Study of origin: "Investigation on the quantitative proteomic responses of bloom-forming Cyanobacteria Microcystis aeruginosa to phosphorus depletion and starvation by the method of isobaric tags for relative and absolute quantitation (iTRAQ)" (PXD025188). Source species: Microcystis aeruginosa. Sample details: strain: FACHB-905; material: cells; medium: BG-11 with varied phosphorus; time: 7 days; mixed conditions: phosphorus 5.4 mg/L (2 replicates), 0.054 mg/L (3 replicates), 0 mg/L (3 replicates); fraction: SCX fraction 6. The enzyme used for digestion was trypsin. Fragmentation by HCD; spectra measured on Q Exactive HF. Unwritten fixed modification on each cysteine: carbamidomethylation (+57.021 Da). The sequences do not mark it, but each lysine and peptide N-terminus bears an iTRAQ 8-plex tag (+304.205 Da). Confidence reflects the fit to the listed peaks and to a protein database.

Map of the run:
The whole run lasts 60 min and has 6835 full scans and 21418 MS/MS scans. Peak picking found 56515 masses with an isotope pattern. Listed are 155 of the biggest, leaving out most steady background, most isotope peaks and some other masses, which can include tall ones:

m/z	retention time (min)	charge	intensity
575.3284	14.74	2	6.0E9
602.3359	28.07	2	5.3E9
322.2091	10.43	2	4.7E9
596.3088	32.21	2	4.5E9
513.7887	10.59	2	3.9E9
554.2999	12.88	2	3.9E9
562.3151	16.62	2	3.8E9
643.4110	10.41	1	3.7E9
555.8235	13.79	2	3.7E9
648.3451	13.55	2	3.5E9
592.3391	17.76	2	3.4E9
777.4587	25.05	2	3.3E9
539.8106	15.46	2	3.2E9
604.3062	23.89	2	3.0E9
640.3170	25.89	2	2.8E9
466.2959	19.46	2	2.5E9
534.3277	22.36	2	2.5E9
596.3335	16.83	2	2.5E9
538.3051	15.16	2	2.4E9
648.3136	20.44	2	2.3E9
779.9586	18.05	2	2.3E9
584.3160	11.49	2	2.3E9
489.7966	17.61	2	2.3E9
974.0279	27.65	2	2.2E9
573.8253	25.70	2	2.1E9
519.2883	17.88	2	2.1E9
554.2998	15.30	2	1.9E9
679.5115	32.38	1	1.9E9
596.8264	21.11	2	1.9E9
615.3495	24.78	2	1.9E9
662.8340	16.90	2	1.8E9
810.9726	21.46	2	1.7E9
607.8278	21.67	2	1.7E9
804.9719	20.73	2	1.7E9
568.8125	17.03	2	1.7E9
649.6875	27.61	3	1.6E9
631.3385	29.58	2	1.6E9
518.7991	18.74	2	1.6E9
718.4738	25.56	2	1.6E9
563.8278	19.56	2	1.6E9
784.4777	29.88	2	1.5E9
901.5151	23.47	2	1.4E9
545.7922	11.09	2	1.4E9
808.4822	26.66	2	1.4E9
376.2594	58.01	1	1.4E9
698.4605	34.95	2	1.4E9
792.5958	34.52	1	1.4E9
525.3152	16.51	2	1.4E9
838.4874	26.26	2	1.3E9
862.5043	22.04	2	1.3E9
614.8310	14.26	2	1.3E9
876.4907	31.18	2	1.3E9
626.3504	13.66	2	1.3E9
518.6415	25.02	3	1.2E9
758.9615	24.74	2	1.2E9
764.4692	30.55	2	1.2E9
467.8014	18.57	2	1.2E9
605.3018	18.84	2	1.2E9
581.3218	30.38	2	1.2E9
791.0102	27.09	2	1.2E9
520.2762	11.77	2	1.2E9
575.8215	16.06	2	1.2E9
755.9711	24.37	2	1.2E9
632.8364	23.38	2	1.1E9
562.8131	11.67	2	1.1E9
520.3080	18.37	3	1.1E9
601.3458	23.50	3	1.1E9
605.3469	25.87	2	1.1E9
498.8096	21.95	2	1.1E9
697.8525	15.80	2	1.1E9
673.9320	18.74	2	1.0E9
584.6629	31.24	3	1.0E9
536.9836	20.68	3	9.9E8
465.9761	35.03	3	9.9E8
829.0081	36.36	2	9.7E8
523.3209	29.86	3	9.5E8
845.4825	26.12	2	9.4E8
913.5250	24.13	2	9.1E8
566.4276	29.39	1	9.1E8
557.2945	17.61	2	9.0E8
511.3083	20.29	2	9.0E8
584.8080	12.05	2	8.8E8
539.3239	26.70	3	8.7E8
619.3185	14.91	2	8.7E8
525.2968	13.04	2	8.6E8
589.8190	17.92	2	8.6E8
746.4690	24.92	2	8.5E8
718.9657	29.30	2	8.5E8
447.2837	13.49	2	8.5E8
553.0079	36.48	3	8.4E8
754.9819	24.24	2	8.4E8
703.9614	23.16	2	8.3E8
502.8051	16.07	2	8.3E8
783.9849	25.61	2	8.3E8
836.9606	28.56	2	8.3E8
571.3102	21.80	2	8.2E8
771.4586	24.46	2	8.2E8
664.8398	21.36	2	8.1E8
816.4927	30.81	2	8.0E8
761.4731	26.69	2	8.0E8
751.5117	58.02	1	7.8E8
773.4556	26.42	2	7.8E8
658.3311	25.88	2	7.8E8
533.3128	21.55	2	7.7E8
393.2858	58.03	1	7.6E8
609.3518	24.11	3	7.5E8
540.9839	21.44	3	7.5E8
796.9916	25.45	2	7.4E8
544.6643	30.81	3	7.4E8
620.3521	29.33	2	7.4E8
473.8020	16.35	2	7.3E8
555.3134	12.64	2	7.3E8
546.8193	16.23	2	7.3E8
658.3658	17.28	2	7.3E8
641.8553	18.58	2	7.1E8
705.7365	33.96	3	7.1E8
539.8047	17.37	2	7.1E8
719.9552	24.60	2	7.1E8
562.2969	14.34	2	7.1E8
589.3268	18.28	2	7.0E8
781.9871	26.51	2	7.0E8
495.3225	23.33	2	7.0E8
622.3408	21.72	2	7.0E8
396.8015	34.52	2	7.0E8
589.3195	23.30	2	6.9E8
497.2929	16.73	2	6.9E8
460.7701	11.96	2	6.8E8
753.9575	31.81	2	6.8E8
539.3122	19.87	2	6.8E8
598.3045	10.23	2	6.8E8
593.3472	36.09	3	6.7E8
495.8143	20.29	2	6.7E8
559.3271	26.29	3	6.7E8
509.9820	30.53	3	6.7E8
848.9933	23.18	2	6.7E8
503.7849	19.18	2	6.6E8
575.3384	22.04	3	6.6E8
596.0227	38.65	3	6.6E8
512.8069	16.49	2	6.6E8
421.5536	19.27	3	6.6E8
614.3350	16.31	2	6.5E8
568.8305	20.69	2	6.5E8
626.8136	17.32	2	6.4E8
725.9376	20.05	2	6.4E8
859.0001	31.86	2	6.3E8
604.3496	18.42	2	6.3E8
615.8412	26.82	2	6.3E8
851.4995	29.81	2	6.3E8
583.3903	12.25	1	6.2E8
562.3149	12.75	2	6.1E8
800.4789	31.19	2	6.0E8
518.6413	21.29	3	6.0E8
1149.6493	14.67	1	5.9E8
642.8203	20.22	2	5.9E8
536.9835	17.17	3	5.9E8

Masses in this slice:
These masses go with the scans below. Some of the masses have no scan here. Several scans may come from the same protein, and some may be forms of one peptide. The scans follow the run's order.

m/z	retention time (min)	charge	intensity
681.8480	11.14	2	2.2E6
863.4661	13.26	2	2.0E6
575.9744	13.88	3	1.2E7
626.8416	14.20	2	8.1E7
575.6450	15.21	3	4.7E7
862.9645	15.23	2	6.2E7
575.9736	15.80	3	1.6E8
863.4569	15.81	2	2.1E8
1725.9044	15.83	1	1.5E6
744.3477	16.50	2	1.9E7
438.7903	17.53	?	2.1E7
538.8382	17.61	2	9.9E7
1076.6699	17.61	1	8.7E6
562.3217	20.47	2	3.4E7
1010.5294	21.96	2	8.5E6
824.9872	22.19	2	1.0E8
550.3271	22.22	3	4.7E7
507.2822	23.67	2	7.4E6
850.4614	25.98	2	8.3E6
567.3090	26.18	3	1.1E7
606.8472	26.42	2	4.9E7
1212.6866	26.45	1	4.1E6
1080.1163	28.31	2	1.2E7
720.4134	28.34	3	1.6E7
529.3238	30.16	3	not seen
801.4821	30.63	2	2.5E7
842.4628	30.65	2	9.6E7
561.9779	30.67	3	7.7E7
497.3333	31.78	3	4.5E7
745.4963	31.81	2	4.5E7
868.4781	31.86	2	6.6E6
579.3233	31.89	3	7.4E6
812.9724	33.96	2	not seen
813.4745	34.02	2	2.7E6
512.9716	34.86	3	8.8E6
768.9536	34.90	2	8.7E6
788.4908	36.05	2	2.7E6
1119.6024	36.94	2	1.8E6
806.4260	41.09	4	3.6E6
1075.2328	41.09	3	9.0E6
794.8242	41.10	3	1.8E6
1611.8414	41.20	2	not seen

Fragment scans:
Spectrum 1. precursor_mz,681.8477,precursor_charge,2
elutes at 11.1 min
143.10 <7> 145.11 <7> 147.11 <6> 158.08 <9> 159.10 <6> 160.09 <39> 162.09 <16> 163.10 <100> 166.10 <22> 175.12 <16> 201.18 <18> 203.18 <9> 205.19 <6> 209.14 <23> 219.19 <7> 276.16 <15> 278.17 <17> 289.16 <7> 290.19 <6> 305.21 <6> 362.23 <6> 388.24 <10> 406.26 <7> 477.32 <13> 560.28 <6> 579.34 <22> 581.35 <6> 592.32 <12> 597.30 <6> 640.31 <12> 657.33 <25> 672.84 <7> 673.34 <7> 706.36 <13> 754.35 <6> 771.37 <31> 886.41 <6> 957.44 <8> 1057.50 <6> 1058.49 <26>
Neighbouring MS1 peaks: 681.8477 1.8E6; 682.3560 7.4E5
Candidates: {"TAN(+0.98)NPPSSNR": "firm, 99%"}
Peak labels: 175.12 y1, 289.16 y2, 406.26 b1, 560.28 y5, 592.32 b3, 640.31 y6-NH3, 657.33 y6, 672.84 prec-H2O++, 673.34 prec-NH3++, 706.36 b4, 754.35 y7-NH3, 771.37 y7, 886.41 y8, 957.44 y9, 1057.50 b8-NH3

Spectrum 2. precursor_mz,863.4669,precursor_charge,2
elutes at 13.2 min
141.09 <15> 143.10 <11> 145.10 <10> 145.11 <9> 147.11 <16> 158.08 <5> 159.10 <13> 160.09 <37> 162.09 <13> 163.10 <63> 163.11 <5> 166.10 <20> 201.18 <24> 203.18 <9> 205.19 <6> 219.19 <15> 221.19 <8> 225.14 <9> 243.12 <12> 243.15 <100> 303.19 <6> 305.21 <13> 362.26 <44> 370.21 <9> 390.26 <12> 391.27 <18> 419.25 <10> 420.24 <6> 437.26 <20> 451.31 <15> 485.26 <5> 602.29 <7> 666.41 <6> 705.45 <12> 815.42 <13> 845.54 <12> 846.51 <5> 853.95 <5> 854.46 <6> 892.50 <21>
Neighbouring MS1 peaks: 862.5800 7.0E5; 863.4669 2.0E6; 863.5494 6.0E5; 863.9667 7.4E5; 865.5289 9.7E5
Candidates: {"NTTPDPESGAK with an M+1 precursor": "tentative, 60%"}
Peak labels: 391.27 a1, 419.25 b1, 451.31 y1, 666.41 y4, 815.42 b5-H2O, 853.95 prec-H2O++, 854.46 prec-NH3++, 892.50 y6

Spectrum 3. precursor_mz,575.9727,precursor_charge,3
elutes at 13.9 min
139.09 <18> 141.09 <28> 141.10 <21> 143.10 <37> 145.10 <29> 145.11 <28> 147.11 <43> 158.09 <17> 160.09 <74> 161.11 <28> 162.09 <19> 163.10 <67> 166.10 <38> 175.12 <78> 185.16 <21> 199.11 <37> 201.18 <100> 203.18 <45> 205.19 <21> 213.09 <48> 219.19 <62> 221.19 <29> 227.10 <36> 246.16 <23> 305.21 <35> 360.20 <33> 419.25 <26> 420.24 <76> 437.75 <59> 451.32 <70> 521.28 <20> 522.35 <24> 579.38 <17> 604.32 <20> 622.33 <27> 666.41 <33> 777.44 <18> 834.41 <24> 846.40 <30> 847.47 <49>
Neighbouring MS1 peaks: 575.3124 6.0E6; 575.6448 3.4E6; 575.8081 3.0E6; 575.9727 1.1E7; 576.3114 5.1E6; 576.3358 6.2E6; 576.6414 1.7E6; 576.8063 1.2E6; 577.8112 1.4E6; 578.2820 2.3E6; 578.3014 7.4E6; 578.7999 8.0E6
Candidates: {"N(+0.98)TTPDPESGAK": "firm, 98%"}
Peak labels: 305.21 intact tag, 420.24 b1, 437.75 y6-H2O++, 451.32 y1, 521.28 b2, 522.35 y2, 579.38 y3, 604.32 b3-H2O, 622.33 b3, 666.41 y4, 777.44 y5-H2O, 834.41 b5

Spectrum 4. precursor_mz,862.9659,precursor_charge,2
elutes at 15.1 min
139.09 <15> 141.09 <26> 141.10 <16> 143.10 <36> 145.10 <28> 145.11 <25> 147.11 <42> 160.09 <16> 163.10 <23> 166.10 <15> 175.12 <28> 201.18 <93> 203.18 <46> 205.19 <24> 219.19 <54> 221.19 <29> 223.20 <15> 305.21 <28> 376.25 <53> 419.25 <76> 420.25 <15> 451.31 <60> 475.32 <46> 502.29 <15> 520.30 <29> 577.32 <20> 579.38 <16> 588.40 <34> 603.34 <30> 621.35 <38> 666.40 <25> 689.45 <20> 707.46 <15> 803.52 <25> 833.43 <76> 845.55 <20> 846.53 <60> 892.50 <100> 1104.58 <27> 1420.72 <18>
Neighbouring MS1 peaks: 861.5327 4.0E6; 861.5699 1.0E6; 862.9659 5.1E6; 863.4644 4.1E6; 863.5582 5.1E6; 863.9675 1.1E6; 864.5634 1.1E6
Compared with scan 3, this peptide measures about 0.98 Da lighter. Recurring here: that scan's y1, y3 and y4. Moved by the same mass: scan 3's b1 to 419.25, b2 to 520.30, b3 to 621.35, b5 to 833.43.
Candidates: {"NTTPDPESGAK": "firm, 99%"}
Peak labels: 305.21 intact tag, 419.25 b1, 451.31 y1, 502.29 b2-H2O, 520.30 b2, 579.38 y3, 603.34 b3-H2O, 621.35 b3, 666.40 y4, 833.43 b5, 892.50 y6, 1104.58 y8

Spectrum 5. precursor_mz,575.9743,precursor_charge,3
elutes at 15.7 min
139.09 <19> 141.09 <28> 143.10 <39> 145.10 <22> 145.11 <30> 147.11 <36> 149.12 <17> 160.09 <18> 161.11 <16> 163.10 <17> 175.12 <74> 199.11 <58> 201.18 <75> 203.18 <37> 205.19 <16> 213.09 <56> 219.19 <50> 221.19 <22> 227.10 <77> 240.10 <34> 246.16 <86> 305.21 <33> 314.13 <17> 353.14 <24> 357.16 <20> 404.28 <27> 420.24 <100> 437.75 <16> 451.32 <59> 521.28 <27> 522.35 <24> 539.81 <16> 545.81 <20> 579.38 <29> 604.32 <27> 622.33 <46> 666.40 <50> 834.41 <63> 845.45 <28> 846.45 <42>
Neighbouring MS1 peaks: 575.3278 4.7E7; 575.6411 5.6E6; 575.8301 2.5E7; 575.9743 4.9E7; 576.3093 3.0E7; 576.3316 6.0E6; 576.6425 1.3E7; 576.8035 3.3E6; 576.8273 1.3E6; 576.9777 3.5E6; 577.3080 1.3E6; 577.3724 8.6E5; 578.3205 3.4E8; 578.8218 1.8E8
Same precursor as scan 3, but 2 min later. Shared peaks include scan 3's b1, b2, b3, b5, y1, y2, y3 and y4.
Candidates: {"N(+0.98)TTPDPESGAK": "firm, 99%"}
Peak labels: 305.21 intact tag, 314.13 internal-TPD, 420.24 b1, 437.75 y6-H2O++, 451.32 y1, 521.28 b2, 522.35 y2, 579.38 y3, 604.32 b3-H2O, 622.33 b3, 666.40 y4, 834.41 b5

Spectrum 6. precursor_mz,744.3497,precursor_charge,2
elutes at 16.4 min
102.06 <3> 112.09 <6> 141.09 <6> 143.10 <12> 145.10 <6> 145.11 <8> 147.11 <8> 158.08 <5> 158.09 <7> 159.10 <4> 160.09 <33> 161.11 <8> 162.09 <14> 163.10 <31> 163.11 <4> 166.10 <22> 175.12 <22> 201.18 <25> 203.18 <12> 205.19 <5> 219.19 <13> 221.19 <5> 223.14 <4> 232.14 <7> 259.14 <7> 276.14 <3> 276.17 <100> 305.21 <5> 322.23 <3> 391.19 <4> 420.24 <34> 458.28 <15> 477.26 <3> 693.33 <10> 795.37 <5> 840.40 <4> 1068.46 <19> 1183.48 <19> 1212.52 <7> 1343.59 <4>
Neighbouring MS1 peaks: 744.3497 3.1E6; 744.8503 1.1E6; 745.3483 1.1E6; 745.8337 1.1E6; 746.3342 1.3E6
Candidates: {"DGSEFQEDTR": "firm, 99%"}
Peak labels: 102.06 immonium E, 112.09 immonium R-NH3, 158.09 y1-NH3, 175.12 y1, 259.14 y2-NH3, 276.17 y2, 305.21 intact tag, 391.19 y3, 420.24 b1, 477.26 b2, 693.33 b4, 795.37 y6, 840.40 b5, 1068.46 y9, 1212.52 b8

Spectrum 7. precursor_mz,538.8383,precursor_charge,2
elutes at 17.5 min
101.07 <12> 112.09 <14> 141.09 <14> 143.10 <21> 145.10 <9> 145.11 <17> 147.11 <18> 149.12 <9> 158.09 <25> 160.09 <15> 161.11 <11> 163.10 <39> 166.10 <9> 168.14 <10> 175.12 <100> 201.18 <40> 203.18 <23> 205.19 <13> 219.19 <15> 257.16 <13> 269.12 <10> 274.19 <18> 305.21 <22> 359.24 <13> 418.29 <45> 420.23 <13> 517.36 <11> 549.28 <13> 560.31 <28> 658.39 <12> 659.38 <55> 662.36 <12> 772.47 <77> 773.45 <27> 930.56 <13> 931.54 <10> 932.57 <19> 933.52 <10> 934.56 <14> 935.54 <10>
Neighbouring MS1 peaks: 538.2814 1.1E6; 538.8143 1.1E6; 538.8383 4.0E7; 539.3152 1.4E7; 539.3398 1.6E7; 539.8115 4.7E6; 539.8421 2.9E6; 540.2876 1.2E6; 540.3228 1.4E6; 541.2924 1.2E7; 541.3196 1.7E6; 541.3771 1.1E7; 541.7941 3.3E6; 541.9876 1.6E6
Candidates: {"IVGTQVR": "good, 85%"}
Peak labels: 101.07 immonium Q, 112.09 immonium R-NH3, 158.09 y1-NH3, 175.12 y1, 257.16 y2-NH3, 274.19 y2, 418.29 b1, 517.36 b2, 560.31 y5, 659.38 y6

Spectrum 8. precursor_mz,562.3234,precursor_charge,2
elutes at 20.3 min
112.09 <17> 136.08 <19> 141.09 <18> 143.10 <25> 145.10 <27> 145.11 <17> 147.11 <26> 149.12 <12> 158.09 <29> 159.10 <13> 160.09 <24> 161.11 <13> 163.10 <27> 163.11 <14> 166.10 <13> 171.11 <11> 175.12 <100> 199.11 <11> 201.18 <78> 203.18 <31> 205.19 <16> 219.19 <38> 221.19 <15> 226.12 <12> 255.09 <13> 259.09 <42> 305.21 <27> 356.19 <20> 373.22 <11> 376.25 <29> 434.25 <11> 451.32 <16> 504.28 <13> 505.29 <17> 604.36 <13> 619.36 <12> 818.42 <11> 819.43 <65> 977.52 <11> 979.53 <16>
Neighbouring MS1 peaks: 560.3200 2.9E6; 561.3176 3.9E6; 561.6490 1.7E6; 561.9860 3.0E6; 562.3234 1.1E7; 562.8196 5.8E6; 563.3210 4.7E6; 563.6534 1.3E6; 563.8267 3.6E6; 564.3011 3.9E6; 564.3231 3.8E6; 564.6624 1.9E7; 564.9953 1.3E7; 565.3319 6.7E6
Candidates: {"AEVFPTR": "good, 95%"}
Peak labels: 112.09 immonium R-NH3, 158.09 y1-NH3, 175.12 y1, 305.21 intact tag, 356.19 y3-NH3, 373.22 y3, 376.25 b1, 505.29 b2, 604.36 b3, 619.36 y5

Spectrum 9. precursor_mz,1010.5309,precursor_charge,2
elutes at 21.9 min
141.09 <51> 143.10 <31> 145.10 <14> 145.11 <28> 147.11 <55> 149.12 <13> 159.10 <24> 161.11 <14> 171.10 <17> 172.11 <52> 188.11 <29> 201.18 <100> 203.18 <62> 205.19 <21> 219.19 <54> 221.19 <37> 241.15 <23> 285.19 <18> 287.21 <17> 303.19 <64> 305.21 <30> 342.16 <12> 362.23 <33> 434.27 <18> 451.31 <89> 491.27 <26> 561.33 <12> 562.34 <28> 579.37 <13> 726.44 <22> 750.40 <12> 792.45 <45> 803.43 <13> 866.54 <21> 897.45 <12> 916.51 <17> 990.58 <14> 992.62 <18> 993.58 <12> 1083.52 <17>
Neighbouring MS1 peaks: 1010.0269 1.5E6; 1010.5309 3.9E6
Candidates: {"GEGTTFADNEEIK with an M+1 precursor": "firm, 98%"}
Peak labels: 305.21 intact tag, 362.23 b1, 451.31 y1, 491.27 b2, 750.40 b5, 897.45 b6, 1083.52 b8

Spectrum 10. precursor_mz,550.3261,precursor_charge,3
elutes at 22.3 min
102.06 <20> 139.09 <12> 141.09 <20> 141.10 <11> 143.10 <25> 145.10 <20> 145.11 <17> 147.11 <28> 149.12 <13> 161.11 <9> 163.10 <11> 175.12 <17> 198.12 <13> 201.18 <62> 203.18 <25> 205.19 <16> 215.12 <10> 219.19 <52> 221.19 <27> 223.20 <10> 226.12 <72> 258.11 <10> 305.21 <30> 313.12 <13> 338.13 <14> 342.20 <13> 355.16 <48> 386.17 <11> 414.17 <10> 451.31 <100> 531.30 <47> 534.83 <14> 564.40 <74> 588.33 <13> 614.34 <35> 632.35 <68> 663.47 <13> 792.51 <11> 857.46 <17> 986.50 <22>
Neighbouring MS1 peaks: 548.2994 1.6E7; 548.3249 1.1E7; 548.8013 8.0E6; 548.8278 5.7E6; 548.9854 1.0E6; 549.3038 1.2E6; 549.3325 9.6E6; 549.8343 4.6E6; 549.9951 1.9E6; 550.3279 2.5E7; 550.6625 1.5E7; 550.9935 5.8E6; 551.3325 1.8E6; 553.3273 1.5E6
Candidates: {"PETPQEVLK": "firm, 99%"}
Peak labels: 102.06 immonium E, 305.21 intact tag, 342.20 internal-EVL, 355.16 internal-PQE, 451.31 y1, 531.30 b2, 564.40 y2, 614.34 b3-H2O, 632.35 b3, 663.47 y3, 792.51 y4, 857.46 b5, 986.50 b6

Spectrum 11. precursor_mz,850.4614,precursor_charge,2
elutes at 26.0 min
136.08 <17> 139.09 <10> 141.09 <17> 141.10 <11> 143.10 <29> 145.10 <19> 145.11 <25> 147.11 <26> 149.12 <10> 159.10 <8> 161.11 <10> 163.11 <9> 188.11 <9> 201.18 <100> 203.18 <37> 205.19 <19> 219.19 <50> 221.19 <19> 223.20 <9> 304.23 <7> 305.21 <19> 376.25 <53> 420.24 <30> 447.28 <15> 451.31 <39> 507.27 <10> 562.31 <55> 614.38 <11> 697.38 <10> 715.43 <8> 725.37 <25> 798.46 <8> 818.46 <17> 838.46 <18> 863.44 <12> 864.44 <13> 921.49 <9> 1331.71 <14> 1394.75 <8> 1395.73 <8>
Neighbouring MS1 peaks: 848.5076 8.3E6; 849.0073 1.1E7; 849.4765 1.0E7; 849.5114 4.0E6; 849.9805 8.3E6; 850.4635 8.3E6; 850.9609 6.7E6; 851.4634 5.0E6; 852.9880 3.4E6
Candidates: {"AADYLM(+15.99)TYK": "firm, 99%"}
Peak labels: 136.08 immonium Y, 305.21 intact tag, 376.25 b1, 447.28 b2, 451.31 y1, 562.31 b3, 614.38 y2, 697.38 a4, 715.43 y3, 725.37 b4, 798.46 y4-CH4SO, 818.46 prec-CH4SO++, 838.46 b5, 921.49 b6-CH4SO

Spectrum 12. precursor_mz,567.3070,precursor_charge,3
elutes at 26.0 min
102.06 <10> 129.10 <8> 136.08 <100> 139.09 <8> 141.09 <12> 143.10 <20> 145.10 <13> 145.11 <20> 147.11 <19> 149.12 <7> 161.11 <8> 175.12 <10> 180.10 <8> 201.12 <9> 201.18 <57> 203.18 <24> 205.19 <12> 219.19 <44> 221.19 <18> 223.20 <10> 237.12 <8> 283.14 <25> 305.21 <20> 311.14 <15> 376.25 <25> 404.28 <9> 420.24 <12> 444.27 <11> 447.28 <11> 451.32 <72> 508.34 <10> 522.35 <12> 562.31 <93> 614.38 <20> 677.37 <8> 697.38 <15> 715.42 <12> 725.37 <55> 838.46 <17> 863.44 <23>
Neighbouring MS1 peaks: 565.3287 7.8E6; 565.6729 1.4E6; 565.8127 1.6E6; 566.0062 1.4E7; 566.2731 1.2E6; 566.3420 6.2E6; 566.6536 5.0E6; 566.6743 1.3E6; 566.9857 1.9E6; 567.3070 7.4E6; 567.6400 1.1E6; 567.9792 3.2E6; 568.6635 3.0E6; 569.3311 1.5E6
The same neutral mass as scan 11, in a different charge state and at about the same time. Shared peaks include that scan's b1, b2, b3, b4, b5, y1, y2 and y3.
Candidates: {"AADYLM(+15.99)TYK": "firm, 99%"}
Peak labels: 136.08 immonium Y, 305.21 intact tag, 376.25 b1, 447.28 b2, 451.32 y1, 562.31 b3, 614.38 y2, 697.38 a4, 715.42 y3, 725.37 b4, 838.46 b5

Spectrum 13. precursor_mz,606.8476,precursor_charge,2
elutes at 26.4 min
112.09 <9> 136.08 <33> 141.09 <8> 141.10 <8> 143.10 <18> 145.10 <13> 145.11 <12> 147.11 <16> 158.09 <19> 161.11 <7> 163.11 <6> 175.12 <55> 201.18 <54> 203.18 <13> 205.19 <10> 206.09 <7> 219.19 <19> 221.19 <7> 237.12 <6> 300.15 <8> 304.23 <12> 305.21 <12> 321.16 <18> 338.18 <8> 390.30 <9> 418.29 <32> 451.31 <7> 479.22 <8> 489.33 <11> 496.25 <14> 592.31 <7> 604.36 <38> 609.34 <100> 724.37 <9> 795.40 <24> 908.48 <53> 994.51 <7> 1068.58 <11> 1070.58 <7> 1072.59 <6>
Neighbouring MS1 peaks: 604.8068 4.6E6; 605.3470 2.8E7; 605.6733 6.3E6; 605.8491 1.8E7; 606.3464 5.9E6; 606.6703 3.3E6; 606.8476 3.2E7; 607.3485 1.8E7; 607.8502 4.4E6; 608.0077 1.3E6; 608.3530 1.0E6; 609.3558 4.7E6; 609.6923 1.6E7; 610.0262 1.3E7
Candidates: {"LADIGTYR": "firm, 99%"}
Peak labels: 112.09 immonium R-NH3, 136.08 immonium Y, 158.09 y1-NH3, 175.12 y1, 300.15 internal-ADI, 321.16 y2-NH3, 338.18 y2, 390.30 a1, 418.29 b1, 479.22 y4-NH3, 489.33 b2, 496.25 y4, 592.31 y5-NH3, 604.36 b3, 609.34 y5, 724.37 y6, 795.40 y7

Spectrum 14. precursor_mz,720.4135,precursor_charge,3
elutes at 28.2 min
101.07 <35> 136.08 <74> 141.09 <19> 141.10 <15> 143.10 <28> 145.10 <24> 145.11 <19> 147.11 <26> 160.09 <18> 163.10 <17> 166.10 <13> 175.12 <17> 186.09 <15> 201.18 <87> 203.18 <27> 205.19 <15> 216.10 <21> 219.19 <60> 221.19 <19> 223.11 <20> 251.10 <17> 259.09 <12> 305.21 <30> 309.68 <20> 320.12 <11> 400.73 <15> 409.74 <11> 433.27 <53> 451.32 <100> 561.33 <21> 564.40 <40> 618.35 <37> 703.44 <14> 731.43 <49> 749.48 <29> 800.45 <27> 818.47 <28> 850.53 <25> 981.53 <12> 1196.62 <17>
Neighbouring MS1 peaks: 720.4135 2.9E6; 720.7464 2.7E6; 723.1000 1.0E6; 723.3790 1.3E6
Candidates: {"QQGISYSQLTGQLK": "firm, 99%"}
Peak labels: 101.07 immonium Q, 136.08 immonium Y, 186.09 internal-QG, 216.10 internal-SQ, 223.11 internal-SY-CO, 251.10 internal-SY, 305.21 intact tag, 433.27 b1, 451.32 y1, 561.33 b2, 564.40 y2, 618.35 b3, 703.44 a4, 731.43 b4, 749.48 y4, 800.45 b5-H2O, 818.47 b5, 850.53 y5, 981.53 b6, 1196.62 b8

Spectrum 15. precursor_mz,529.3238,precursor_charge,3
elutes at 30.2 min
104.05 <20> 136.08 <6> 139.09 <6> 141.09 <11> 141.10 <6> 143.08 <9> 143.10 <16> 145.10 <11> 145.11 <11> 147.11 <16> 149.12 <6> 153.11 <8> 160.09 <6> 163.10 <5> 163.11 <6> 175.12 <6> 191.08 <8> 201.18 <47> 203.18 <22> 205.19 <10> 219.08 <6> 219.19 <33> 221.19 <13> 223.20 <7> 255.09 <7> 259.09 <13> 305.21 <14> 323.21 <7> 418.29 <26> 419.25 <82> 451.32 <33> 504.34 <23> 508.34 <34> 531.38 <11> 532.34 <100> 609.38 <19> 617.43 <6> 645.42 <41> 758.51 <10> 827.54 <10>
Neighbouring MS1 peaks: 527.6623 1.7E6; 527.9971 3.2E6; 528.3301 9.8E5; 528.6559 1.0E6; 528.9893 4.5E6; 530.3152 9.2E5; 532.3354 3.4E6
Candidates: {"NIIISMTGK with an M+1 precursor": "firm, 99%"}
Peak labels: 104.05 immonium M, 191.08 internal-SM-CO, 219.08 internal-SM, 305.21 intact tag, 419.25 b1, 451.32 y1, 504.34 a2, 508.34 y2, 532.34 b2, 609.38 y3, 617.43 a3, 645.42 b3, 758.51 b4

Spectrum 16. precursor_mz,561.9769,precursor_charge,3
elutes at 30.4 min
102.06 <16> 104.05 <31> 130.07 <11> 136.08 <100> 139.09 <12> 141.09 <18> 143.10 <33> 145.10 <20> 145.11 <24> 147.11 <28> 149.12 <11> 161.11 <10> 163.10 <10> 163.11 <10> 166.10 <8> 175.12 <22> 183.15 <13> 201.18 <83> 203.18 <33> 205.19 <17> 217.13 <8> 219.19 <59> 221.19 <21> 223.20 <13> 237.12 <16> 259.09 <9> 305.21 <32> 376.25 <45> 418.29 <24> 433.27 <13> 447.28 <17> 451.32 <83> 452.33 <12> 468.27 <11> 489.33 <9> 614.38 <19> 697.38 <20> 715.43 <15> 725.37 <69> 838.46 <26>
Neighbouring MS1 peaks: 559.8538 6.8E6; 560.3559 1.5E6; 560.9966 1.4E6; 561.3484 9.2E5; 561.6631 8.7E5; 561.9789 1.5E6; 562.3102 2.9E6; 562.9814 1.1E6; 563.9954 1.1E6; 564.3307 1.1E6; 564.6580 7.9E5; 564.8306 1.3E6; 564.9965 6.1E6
Relative to scan 12, the neutral mass is about 15.99 Da lighter. Recurring here: scan 12's b1, b2, b4, b5, y1, y2 and y3.
Candidates: {"AADYLMTYK": "firm, 99%"}
Peak labels: 104.05 immonium M, 136.08 immonium Y, 305.21 intact tag, 376.25 b1, 447.28 b2, 451.32 y1, 614.38 y2, 697.38 a4, 715.43 y3, 725.37 b4, 838.46 b5

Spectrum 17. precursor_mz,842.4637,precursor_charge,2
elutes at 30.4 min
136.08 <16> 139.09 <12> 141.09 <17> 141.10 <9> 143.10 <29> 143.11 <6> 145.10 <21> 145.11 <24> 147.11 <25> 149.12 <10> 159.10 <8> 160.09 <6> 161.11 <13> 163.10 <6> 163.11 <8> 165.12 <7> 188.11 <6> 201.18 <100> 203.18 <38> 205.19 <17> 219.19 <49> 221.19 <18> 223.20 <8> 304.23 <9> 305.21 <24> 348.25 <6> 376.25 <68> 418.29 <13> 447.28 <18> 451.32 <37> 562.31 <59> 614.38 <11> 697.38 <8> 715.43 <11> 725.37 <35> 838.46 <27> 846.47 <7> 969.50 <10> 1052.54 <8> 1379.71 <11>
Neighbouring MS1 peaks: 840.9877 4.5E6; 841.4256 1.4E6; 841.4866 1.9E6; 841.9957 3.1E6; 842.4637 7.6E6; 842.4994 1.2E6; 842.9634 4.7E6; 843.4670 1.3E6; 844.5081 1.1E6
The same neutral mass as scan 16, at another charge and at about the same time. Shared peaks include that scan's b1, b2, b4, b5, y1, y2 and y3.
Candidates: {"AADYLMTYK": "firm, 99%"}
Peak labels: 136.08 immonium Y, 305.21 intact tag, 348.25 a1, 376.25 b1, 447.28 b2, 451.32 y1, 562.31 b3, 614.38 y2, 697.38 a4, 715.43 y3, 725.37 b4, 838.46 b5, 846.47 y4, 969.50 b6, 1052.54 b7-H2O

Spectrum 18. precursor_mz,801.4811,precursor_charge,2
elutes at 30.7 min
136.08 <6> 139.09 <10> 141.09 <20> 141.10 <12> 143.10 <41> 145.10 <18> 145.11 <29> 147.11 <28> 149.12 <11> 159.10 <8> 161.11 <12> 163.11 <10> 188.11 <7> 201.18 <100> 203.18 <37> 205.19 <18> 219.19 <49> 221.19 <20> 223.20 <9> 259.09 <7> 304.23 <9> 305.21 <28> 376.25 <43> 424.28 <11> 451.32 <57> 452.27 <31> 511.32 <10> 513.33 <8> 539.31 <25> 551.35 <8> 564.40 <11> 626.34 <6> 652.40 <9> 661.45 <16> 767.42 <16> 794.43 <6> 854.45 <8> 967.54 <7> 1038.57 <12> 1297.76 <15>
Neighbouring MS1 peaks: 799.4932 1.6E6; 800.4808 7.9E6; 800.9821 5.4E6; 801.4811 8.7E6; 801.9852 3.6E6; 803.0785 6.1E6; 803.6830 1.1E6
Candidates: {"FSSPAFPIK": "firm, 99%"}
Peak labels: 305.21 intact tag, 424.28 a1, 451.32 y1, 511.32 a2, 539.31 b2, 564.40 y2, 626.34 b3, 661.45 y3, 794.43 b5

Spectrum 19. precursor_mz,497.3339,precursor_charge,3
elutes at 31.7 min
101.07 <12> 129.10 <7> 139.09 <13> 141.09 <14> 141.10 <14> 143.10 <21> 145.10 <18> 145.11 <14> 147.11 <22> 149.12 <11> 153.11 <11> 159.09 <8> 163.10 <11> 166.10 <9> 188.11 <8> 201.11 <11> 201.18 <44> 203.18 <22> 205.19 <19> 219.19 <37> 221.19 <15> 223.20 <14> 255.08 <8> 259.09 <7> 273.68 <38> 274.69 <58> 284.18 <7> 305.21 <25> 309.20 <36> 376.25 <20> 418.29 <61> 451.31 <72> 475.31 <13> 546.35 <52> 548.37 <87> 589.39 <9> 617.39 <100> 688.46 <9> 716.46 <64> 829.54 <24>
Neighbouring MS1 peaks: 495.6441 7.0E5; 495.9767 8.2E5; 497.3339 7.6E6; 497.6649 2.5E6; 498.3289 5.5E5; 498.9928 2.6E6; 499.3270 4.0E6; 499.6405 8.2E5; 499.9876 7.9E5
Candidates: {"NLAILLPK": "good, 90%"}
Peak labels: 274.69 y2++, 305.21 intact tag, 451.31 y1, 548.37 y2, 688.46 a4, 716.46 b4, 829.54 b5

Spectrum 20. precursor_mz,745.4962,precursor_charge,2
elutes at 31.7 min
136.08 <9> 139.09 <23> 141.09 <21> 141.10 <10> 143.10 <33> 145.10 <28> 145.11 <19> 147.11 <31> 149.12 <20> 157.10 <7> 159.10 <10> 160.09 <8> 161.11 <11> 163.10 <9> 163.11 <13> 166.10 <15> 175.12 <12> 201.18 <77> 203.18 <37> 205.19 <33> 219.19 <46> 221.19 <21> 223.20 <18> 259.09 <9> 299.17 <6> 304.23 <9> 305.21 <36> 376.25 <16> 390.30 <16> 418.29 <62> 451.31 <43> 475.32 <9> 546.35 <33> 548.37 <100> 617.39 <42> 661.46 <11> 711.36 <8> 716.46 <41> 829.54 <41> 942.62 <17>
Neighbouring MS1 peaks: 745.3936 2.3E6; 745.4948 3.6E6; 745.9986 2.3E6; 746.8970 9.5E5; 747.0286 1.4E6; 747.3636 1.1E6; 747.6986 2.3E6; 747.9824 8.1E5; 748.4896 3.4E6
The same neutral mass as scan 19, in a different charge state and at about the same time. Shared peaks include scan 19's b4, b5, y1 and y2.
Candidates: {"NLAILLPK": "good, 90%"}
Peak labels: 305.21 intact tag, 451.31 y1, 548.37 y2, 716.46 b4, 829.54 b5, 942.62 b6

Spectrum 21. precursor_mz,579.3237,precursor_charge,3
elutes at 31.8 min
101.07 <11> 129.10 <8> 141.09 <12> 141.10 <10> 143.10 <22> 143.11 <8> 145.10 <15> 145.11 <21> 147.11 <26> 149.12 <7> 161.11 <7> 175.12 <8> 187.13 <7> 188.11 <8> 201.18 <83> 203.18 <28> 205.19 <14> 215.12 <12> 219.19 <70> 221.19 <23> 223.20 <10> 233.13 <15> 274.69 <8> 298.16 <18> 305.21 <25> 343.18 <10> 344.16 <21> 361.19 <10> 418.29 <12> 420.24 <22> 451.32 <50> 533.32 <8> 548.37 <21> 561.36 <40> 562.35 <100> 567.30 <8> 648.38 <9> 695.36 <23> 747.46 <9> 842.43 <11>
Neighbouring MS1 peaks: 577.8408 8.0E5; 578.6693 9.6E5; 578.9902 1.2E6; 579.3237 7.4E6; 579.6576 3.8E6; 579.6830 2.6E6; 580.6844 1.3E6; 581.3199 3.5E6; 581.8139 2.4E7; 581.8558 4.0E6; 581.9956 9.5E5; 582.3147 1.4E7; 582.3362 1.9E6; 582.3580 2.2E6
Candidates: {"DFQFFAQPK": "firm, 99%"}
Peak labels: 101.07 immonium Q, 274.69 y2++, 305.21 intact tag, 420.24 b1, 451.32 y1, 548.37 y2, 567.30 b2, 695.36 b3, 747.46 y4, 842.43 b4

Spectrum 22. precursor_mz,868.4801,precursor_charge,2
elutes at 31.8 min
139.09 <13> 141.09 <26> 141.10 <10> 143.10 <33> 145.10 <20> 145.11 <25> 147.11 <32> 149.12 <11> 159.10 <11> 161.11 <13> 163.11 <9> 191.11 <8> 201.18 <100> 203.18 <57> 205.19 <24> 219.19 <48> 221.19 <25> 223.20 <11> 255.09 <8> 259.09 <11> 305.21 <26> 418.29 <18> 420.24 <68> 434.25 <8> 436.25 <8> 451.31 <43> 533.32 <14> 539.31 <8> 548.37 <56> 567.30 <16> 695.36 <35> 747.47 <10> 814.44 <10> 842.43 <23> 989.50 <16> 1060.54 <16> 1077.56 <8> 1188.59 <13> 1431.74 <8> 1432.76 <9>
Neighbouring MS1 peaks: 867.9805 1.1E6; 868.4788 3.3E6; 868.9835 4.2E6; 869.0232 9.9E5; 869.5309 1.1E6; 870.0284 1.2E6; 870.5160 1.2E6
The same neutral mass as scan 21, at another charge and at about the same time. Shared peaks include that scan's b1, b2, b3, b4, y1, y2 and y4.
Candidates: {"DFQFFAQPK": "firm, 99%"}
Peak labels: 305.21 intact tag, 420.24 b1, 451.31 y1, 539.31 a2, 548.37 y2, 567.30 b2, 695.36 b3, 747.47 y4, 814.44 a4, 842.43 b4, 989.50 b5, 1060.54 b6, 1188.59 b7

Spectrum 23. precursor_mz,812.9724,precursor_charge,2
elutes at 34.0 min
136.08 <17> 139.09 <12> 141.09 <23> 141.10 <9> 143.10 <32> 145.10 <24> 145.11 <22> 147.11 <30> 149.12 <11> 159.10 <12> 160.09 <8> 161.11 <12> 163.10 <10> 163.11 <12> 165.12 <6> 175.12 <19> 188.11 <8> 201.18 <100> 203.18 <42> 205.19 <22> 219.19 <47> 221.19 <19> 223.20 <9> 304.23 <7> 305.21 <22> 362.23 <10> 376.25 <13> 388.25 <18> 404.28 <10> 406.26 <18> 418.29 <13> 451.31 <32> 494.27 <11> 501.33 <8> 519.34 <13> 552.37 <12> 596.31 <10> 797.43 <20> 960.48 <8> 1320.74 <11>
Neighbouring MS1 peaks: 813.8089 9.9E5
Candidates: {"TIYDYLTK": "firm, 99%"}
Peak labels: 136.08 immonium Y, 305.21 intact tag, 406.26 b1, 451.31 y1, 501.33 b2-H2O, 519.34 b2, 552.37 y2, 797.43 b4, 960.48 b5

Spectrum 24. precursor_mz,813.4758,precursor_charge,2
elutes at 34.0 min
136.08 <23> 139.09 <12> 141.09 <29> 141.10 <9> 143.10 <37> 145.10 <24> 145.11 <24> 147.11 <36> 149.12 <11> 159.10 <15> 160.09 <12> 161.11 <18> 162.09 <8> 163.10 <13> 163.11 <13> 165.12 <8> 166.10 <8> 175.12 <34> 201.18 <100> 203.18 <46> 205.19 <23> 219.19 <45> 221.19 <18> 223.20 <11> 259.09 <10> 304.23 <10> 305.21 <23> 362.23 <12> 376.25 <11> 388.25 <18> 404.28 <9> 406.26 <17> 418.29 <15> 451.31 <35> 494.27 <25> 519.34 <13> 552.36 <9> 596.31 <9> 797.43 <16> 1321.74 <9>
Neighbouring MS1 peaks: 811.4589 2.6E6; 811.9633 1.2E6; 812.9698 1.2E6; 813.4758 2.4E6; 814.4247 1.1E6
Candidates: {"TIYDYLTK with an M+1 precursor": "good, 85%"}
Peak labels: 136.08 immonium Y, 305.21 intact tag, 406.26 b1, 451.31 y1, 519.34 b2, 552.36 y2, 797.43 b4

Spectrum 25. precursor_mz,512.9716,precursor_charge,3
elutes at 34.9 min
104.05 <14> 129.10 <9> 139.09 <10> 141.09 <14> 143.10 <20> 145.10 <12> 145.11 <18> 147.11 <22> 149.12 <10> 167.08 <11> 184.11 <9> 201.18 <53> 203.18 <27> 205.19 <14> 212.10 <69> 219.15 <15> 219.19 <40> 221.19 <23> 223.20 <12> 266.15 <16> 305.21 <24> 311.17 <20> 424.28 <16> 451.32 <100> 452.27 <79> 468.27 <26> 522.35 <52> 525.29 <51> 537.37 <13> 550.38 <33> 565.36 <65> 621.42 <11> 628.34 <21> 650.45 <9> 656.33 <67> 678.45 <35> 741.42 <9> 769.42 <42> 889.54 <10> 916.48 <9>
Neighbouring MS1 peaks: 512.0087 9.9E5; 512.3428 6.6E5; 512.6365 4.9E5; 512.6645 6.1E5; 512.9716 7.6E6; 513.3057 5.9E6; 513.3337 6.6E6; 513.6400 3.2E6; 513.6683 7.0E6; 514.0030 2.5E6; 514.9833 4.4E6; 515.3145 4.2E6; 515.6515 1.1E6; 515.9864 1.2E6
Candidates: {"YGMLFVAK": "firm, 98%"}
Peak labels: 104.05 immonium M, 305.21 intact tag, 451.32 y1, 468.27 b1, 522.35 y2, 525.29 b2, 621.42 y3, 628.34 a3, 656.33 b3, 741.42 a4, 769.42 b4, 916.48 b5

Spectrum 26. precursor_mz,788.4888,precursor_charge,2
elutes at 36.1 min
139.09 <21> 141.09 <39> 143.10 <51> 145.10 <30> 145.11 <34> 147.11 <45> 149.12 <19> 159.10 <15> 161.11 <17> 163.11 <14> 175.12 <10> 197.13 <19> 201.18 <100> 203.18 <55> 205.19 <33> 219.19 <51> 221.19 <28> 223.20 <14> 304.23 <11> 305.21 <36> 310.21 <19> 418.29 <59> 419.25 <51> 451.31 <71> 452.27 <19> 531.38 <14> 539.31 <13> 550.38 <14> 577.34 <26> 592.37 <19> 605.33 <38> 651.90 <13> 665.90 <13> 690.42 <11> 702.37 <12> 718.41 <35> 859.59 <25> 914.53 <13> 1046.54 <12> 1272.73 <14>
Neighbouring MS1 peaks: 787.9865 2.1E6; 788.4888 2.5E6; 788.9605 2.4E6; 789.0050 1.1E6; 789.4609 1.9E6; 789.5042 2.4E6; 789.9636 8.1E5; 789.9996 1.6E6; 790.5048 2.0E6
Candidates: unidentified

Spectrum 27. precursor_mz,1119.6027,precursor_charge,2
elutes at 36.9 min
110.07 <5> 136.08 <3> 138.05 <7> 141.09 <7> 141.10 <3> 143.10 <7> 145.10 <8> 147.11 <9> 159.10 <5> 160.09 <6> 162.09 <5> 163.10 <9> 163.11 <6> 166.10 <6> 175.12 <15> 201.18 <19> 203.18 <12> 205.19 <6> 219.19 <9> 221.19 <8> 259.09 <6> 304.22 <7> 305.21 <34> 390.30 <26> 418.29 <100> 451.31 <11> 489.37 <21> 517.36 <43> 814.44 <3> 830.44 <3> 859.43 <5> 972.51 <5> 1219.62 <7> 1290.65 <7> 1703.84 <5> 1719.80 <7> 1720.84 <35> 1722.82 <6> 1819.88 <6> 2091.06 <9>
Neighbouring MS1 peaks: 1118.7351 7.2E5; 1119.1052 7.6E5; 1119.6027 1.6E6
Candidates: {"LVPGFEAPVNLAYSQGN(+0.98)R with an M+1 precursor": "speculative, 30%", "LVPGFEAPVN(+0.98)LAYSQGNR with an M+1 precursor": "speculative, 5%", "LVPGFEAPVNLAYSQ(+0.98)GNR with an M+1 precursor": "speculative, 5%"}
Peak labels, assuming the first: 136.08 immonium Y, 175.12 y1, 390.30 a1, 418.29 b1, 489.37 a2, 517.36 b2, 1219.62 y11, 1290.65 y12, 1720.84 y16, 1819.88 y17

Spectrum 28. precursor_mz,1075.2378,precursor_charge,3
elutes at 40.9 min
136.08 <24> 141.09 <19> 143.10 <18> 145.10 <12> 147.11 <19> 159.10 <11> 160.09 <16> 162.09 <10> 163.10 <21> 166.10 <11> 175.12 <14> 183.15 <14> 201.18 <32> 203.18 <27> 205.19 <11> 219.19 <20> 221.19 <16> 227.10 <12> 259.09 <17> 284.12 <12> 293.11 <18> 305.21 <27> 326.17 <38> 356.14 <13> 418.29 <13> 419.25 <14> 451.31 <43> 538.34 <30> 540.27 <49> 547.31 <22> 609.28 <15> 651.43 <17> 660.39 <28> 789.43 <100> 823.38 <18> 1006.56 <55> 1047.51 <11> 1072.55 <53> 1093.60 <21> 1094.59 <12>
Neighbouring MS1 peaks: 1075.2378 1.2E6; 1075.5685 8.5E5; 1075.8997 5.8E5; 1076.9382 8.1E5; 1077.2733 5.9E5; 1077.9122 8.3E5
Candidates: {"NQIEPGEPLDVDIYELSPEELSK with an M+1 precursor": "good, 90%"}
Peak labels: 136.08 immonium Y, 227.10 internal-EP, 284.12 internal-EPG, 293.11 internal-YE, 305.21 intact tag, 326.17 internal-PLD, 356.14 internal-PEE, 419.25 b1, 451.31 y1, 538.34 y2, 547.31 b2, 609.28 internal-PGEPLD, 651.43 y3, 660.39 b3, 789.43 b4, 1006.56 y6, 1072.55 b7, 1093.60 y7

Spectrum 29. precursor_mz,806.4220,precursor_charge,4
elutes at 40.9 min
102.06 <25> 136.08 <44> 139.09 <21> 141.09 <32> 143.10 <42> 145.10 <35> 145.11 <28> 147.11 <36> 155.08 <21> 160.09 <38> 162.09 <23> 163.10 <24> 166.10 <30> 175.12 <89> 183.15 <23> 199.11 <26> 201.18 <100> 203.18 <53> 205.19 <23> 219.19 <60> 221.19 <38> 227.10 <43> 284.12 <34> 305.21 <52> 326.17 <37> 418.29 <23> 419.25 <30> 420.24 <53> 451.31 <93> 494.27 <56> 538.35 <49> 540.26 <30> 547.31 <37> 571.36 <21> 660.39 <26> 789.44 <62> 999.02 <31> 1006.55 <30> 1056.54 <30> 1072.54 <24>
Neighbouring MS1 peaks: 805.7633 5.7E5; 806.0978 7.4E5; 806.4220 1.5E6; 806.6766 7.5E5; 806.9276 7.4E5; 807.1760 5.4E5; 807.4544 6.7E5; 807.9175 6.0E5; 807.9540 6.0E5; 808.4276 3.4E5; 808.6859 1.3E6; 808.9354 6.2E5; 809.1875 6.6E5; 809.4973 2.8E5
Candidates: {"NQIEPGEPLDVDIYELSPEELSK": "good, 90%"}
Peak labels: 102.06 immonium E, 136.08 immonium Y, 284.12 internal-EPG, 305.21 intact tag, 326.17 internal-PLD, 419.25 b1, 451.31 y1, 538.35 y2, 540.26 internal-PLDVD, 547.31 b2, 660.39 b3, 789.44 b4, 1006.55 y6, 1072.54 b7

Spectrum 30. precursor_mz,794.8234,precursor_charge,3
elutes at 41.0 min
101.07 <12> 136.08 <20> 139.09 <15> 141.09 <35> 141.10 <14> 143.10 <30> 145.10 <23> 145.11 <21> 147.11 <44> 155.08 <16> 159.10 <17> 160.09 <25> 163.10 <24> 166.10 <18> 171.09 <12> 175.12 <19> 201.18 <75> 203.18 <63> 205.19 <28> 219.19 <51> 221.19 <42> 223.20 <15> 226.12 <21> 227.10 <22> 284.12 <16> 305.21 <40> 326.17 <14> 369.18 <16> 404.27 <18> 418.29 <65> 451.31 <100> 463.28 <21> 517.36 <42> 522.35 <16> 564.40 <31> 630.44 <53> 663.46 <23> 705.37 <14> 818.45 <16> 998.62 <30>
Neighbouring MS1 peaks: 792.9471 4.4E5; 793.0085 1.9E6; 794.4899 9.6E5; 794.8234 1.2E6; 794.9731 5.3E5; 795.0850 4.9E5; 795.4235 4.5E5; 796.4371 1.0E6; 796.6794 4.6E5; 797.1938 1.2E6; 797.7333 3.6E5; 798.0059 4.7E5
Candidates: {"LVIPVGDPAGIGPEVVLK with an M+1 precursor": "good, 90%"}
Peak labels: 226.12 internal-PAG, 305.21 intact tag, 369.18 internal-PVGD, 418.29 b1, 451.31 y1, 517.36 b2, 564.40 y2, 630.44 b3, 663.46 y3, 998.62 b7

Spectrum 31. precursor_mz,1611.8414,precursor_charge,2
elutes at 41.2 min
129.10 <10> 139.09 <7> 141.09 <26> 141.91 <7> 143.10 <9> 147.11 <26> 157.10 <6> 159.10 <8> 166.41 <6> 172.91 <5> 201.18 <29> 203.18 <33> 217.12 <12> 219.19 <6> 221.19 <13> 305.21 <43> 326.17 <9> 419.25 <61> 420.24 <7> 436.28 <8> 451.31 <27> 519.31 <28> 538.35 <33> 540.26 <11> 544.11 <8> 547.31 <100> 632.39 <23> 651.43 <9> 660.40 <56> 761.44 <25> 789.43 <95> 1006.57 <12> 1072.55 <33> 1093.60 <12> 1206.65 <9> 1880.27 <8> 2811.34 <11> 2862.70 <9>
The same neutral mass as scan 29, in a different charge state and at about the same time. The peaks in common include that scan's b1, b2, b3, b4, b7, y1, y2 and y6.
Candidates: {"NQIEPGEPLDVDIYELSPEELSK": "good, 90%"}
Peak labels: 419.25 b1, 451.31 y1, 519.31 a2, 538.35 y2, 540.26 internal-PLDVD, 547.31 b2, 632.39 a3, 651.43 y3, 660.40 b3, 761.44 a4, 789.43 b4, 1006.57 y6, 1072.55 b7, 1093.60 y7

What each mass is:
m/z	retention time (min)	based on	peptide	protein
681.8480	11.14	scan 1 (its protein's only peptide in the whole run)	TAN(+0.98)NPPSSNR	N-acetylmuramoyl-L-alanine amidase (B0JGW4) (rests on one peptide)
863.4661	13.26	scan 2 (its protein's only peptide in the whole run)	NTTPDPESGAK with an M+1 precursor (uncertain)	psaF, if the peptide is right (rests on one peptide)
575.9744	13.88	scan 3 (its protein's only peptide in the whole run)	N(+0.98)TTPDPESGAK	psaF (rests on one peptide)
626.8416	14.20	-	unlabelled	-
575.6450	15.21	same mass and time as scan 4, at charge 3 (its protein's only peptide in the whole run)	NTTPDPESGAK	psaF (rests on one peptide)
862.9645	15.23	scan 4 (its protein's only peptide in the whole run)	NTTPDPESGAK	psaF (rests on one peptide)
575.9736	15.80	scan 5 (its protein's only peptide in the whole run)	N(+0.98)TTPDPESGAK	psaF (rests on one peptide)
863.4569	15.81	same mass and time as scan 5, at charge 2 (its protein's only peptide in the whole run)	N(+0.98)TTPDPESGAK	psaF (rests on one peptide)
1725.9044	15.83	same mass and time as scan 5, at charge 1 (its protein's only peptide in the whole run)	N(+0.98)TTPDPESGAK	psaF (rests on one peptide)
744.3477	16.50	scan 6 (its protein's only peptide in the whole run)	DGSEFQEDTR	Uncharacterized protein (B0JG15) (rests on one peptide)
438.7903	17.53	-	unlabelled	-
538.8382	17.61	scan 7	IVGTQVR	DUF3887 domain-containing protein (B0JMP5)
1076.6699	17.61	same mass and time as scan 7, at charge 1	IVGTQVR	DUF3887 domain-containing protein (B0JMP5)
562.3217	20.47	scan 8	AEVFPTR	DUF3887 domain-containing protein (B0JMP5)
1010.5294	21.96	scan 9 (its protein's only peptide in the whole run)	GEGTTFADNEEIK with an M+1 precursor	Helicase HerA central domain-containing protein (B0JUT2) (rests on one peptide)
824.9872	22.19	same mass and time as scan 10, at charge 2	PETPQEVLK	glnA
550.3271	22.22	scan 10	PETPQEVLK	glnA
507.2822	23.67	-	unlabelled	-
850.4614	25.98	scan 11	AADYLM(+15.99)TYK	glnA
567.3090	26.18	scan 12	AADYLM(+15.99)TYK	glnA
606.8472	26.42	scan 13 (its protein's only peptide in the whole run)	LADIGTYR	rpsM (rests on one peptide)
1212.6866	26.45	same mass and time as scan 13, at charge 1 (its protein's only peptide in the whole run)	LADIGTYR	rpsM (rests on one peptide)
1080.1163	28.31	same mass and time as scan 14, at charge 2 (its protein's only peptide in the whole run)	QQGISYSQLTGQLK	rplT (rests on one peptide)
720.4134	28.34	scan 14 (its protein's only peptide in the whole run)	QQGISYSQLTGQLK	rplT (rests on one peptide)
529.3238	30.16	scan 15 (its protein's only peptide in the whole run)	NIIISMTGK with an M+1 precursor	FIST C-domain domain-containing protein (B0JSA4) (rests on one peptide)
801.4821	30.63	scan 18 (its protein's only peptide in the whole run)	FSSPAFPIK	Oxidoreductase alpha subunit (B0JGI0) (rests on one peptide)
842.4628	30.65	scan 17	AADYLMTYK	glnA
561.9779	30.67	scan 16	AADYLMTYK	glnA
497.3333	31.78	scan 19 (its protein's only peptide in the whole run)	NLAILLPK	Uncharacterized protein (B0JGW3) (rests on one peptide)
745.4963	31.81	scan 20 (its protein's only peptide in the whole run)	NLAILLPK	Uncharacterized protein (B0JGW3) (rests on one peptide)
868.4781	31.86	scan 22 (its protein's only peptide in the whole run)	DFQFFAQPK	Type II restriction endonuclease like (B0JX72) (rests on one peptide)
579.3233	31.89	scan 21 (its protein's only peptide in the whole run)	DFQFFAQPK	Type II restriction endonuclease like (B0JX72) (rests on one peptide)
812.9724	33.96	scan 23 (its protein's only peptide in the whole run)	TIYDYLTK	cysH (rests on one peptide)
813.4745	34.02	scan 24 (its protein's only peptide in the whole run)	TIYDYLTK with an M+1 precursor	cysH (rests on one peptide)
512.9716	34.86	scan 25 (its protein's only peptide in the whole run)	YGMLFVAK	pdxA (rests on one peptide)
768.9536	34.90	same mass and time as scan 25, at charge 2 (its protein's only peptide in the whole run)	YGMLFVAK	pdxA (rests on one peptide)
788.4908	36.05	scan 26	unlabelled	-
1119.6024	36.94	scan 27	LVPGFEAPVNLAYSQGN(+0.98)R with an M+1 precursor (only a guess)	glnA, if the peptide is right
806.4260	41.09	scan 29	NQIEPGEPLDVDIYELSPEELSK	glnA
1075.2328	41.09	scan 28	NQIEPGEPLDVDIYELSPEELSK with an M+1 precursor	glnA
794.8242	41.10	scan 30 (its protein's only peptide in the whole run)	LVIPVGDPAGIGPEVVLK with an M+1 precursor	pdxA (rests on one peptide)
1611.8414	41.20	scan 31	NQIEPGEPLDVDIYELSPEELSK	glnA

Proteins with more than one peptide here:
- Scans 7 and 8: 2 peptides of DUF3887 domain-containing protein (MAE_35080, B0JMP5). These scans cover residues 179-185 and 203-209 of its 252 residues.
- Scans 10, 11, 12, 16, 17, 28, 29 and 31: 3 peptides of Glutamine synthetase (glnA, B0JXC2). These scans cover residues 2-10, 234-242 and 388-410 of its 473 residues. Scan 27 may belong here too.
- Scans 25 and 30: 2 peptides of 4-hydroxythreonine-4-phosphate dehydrogenase (pdxA, B0JI57). These scans cover residues 10-27 and 139-146 of its 342 residues.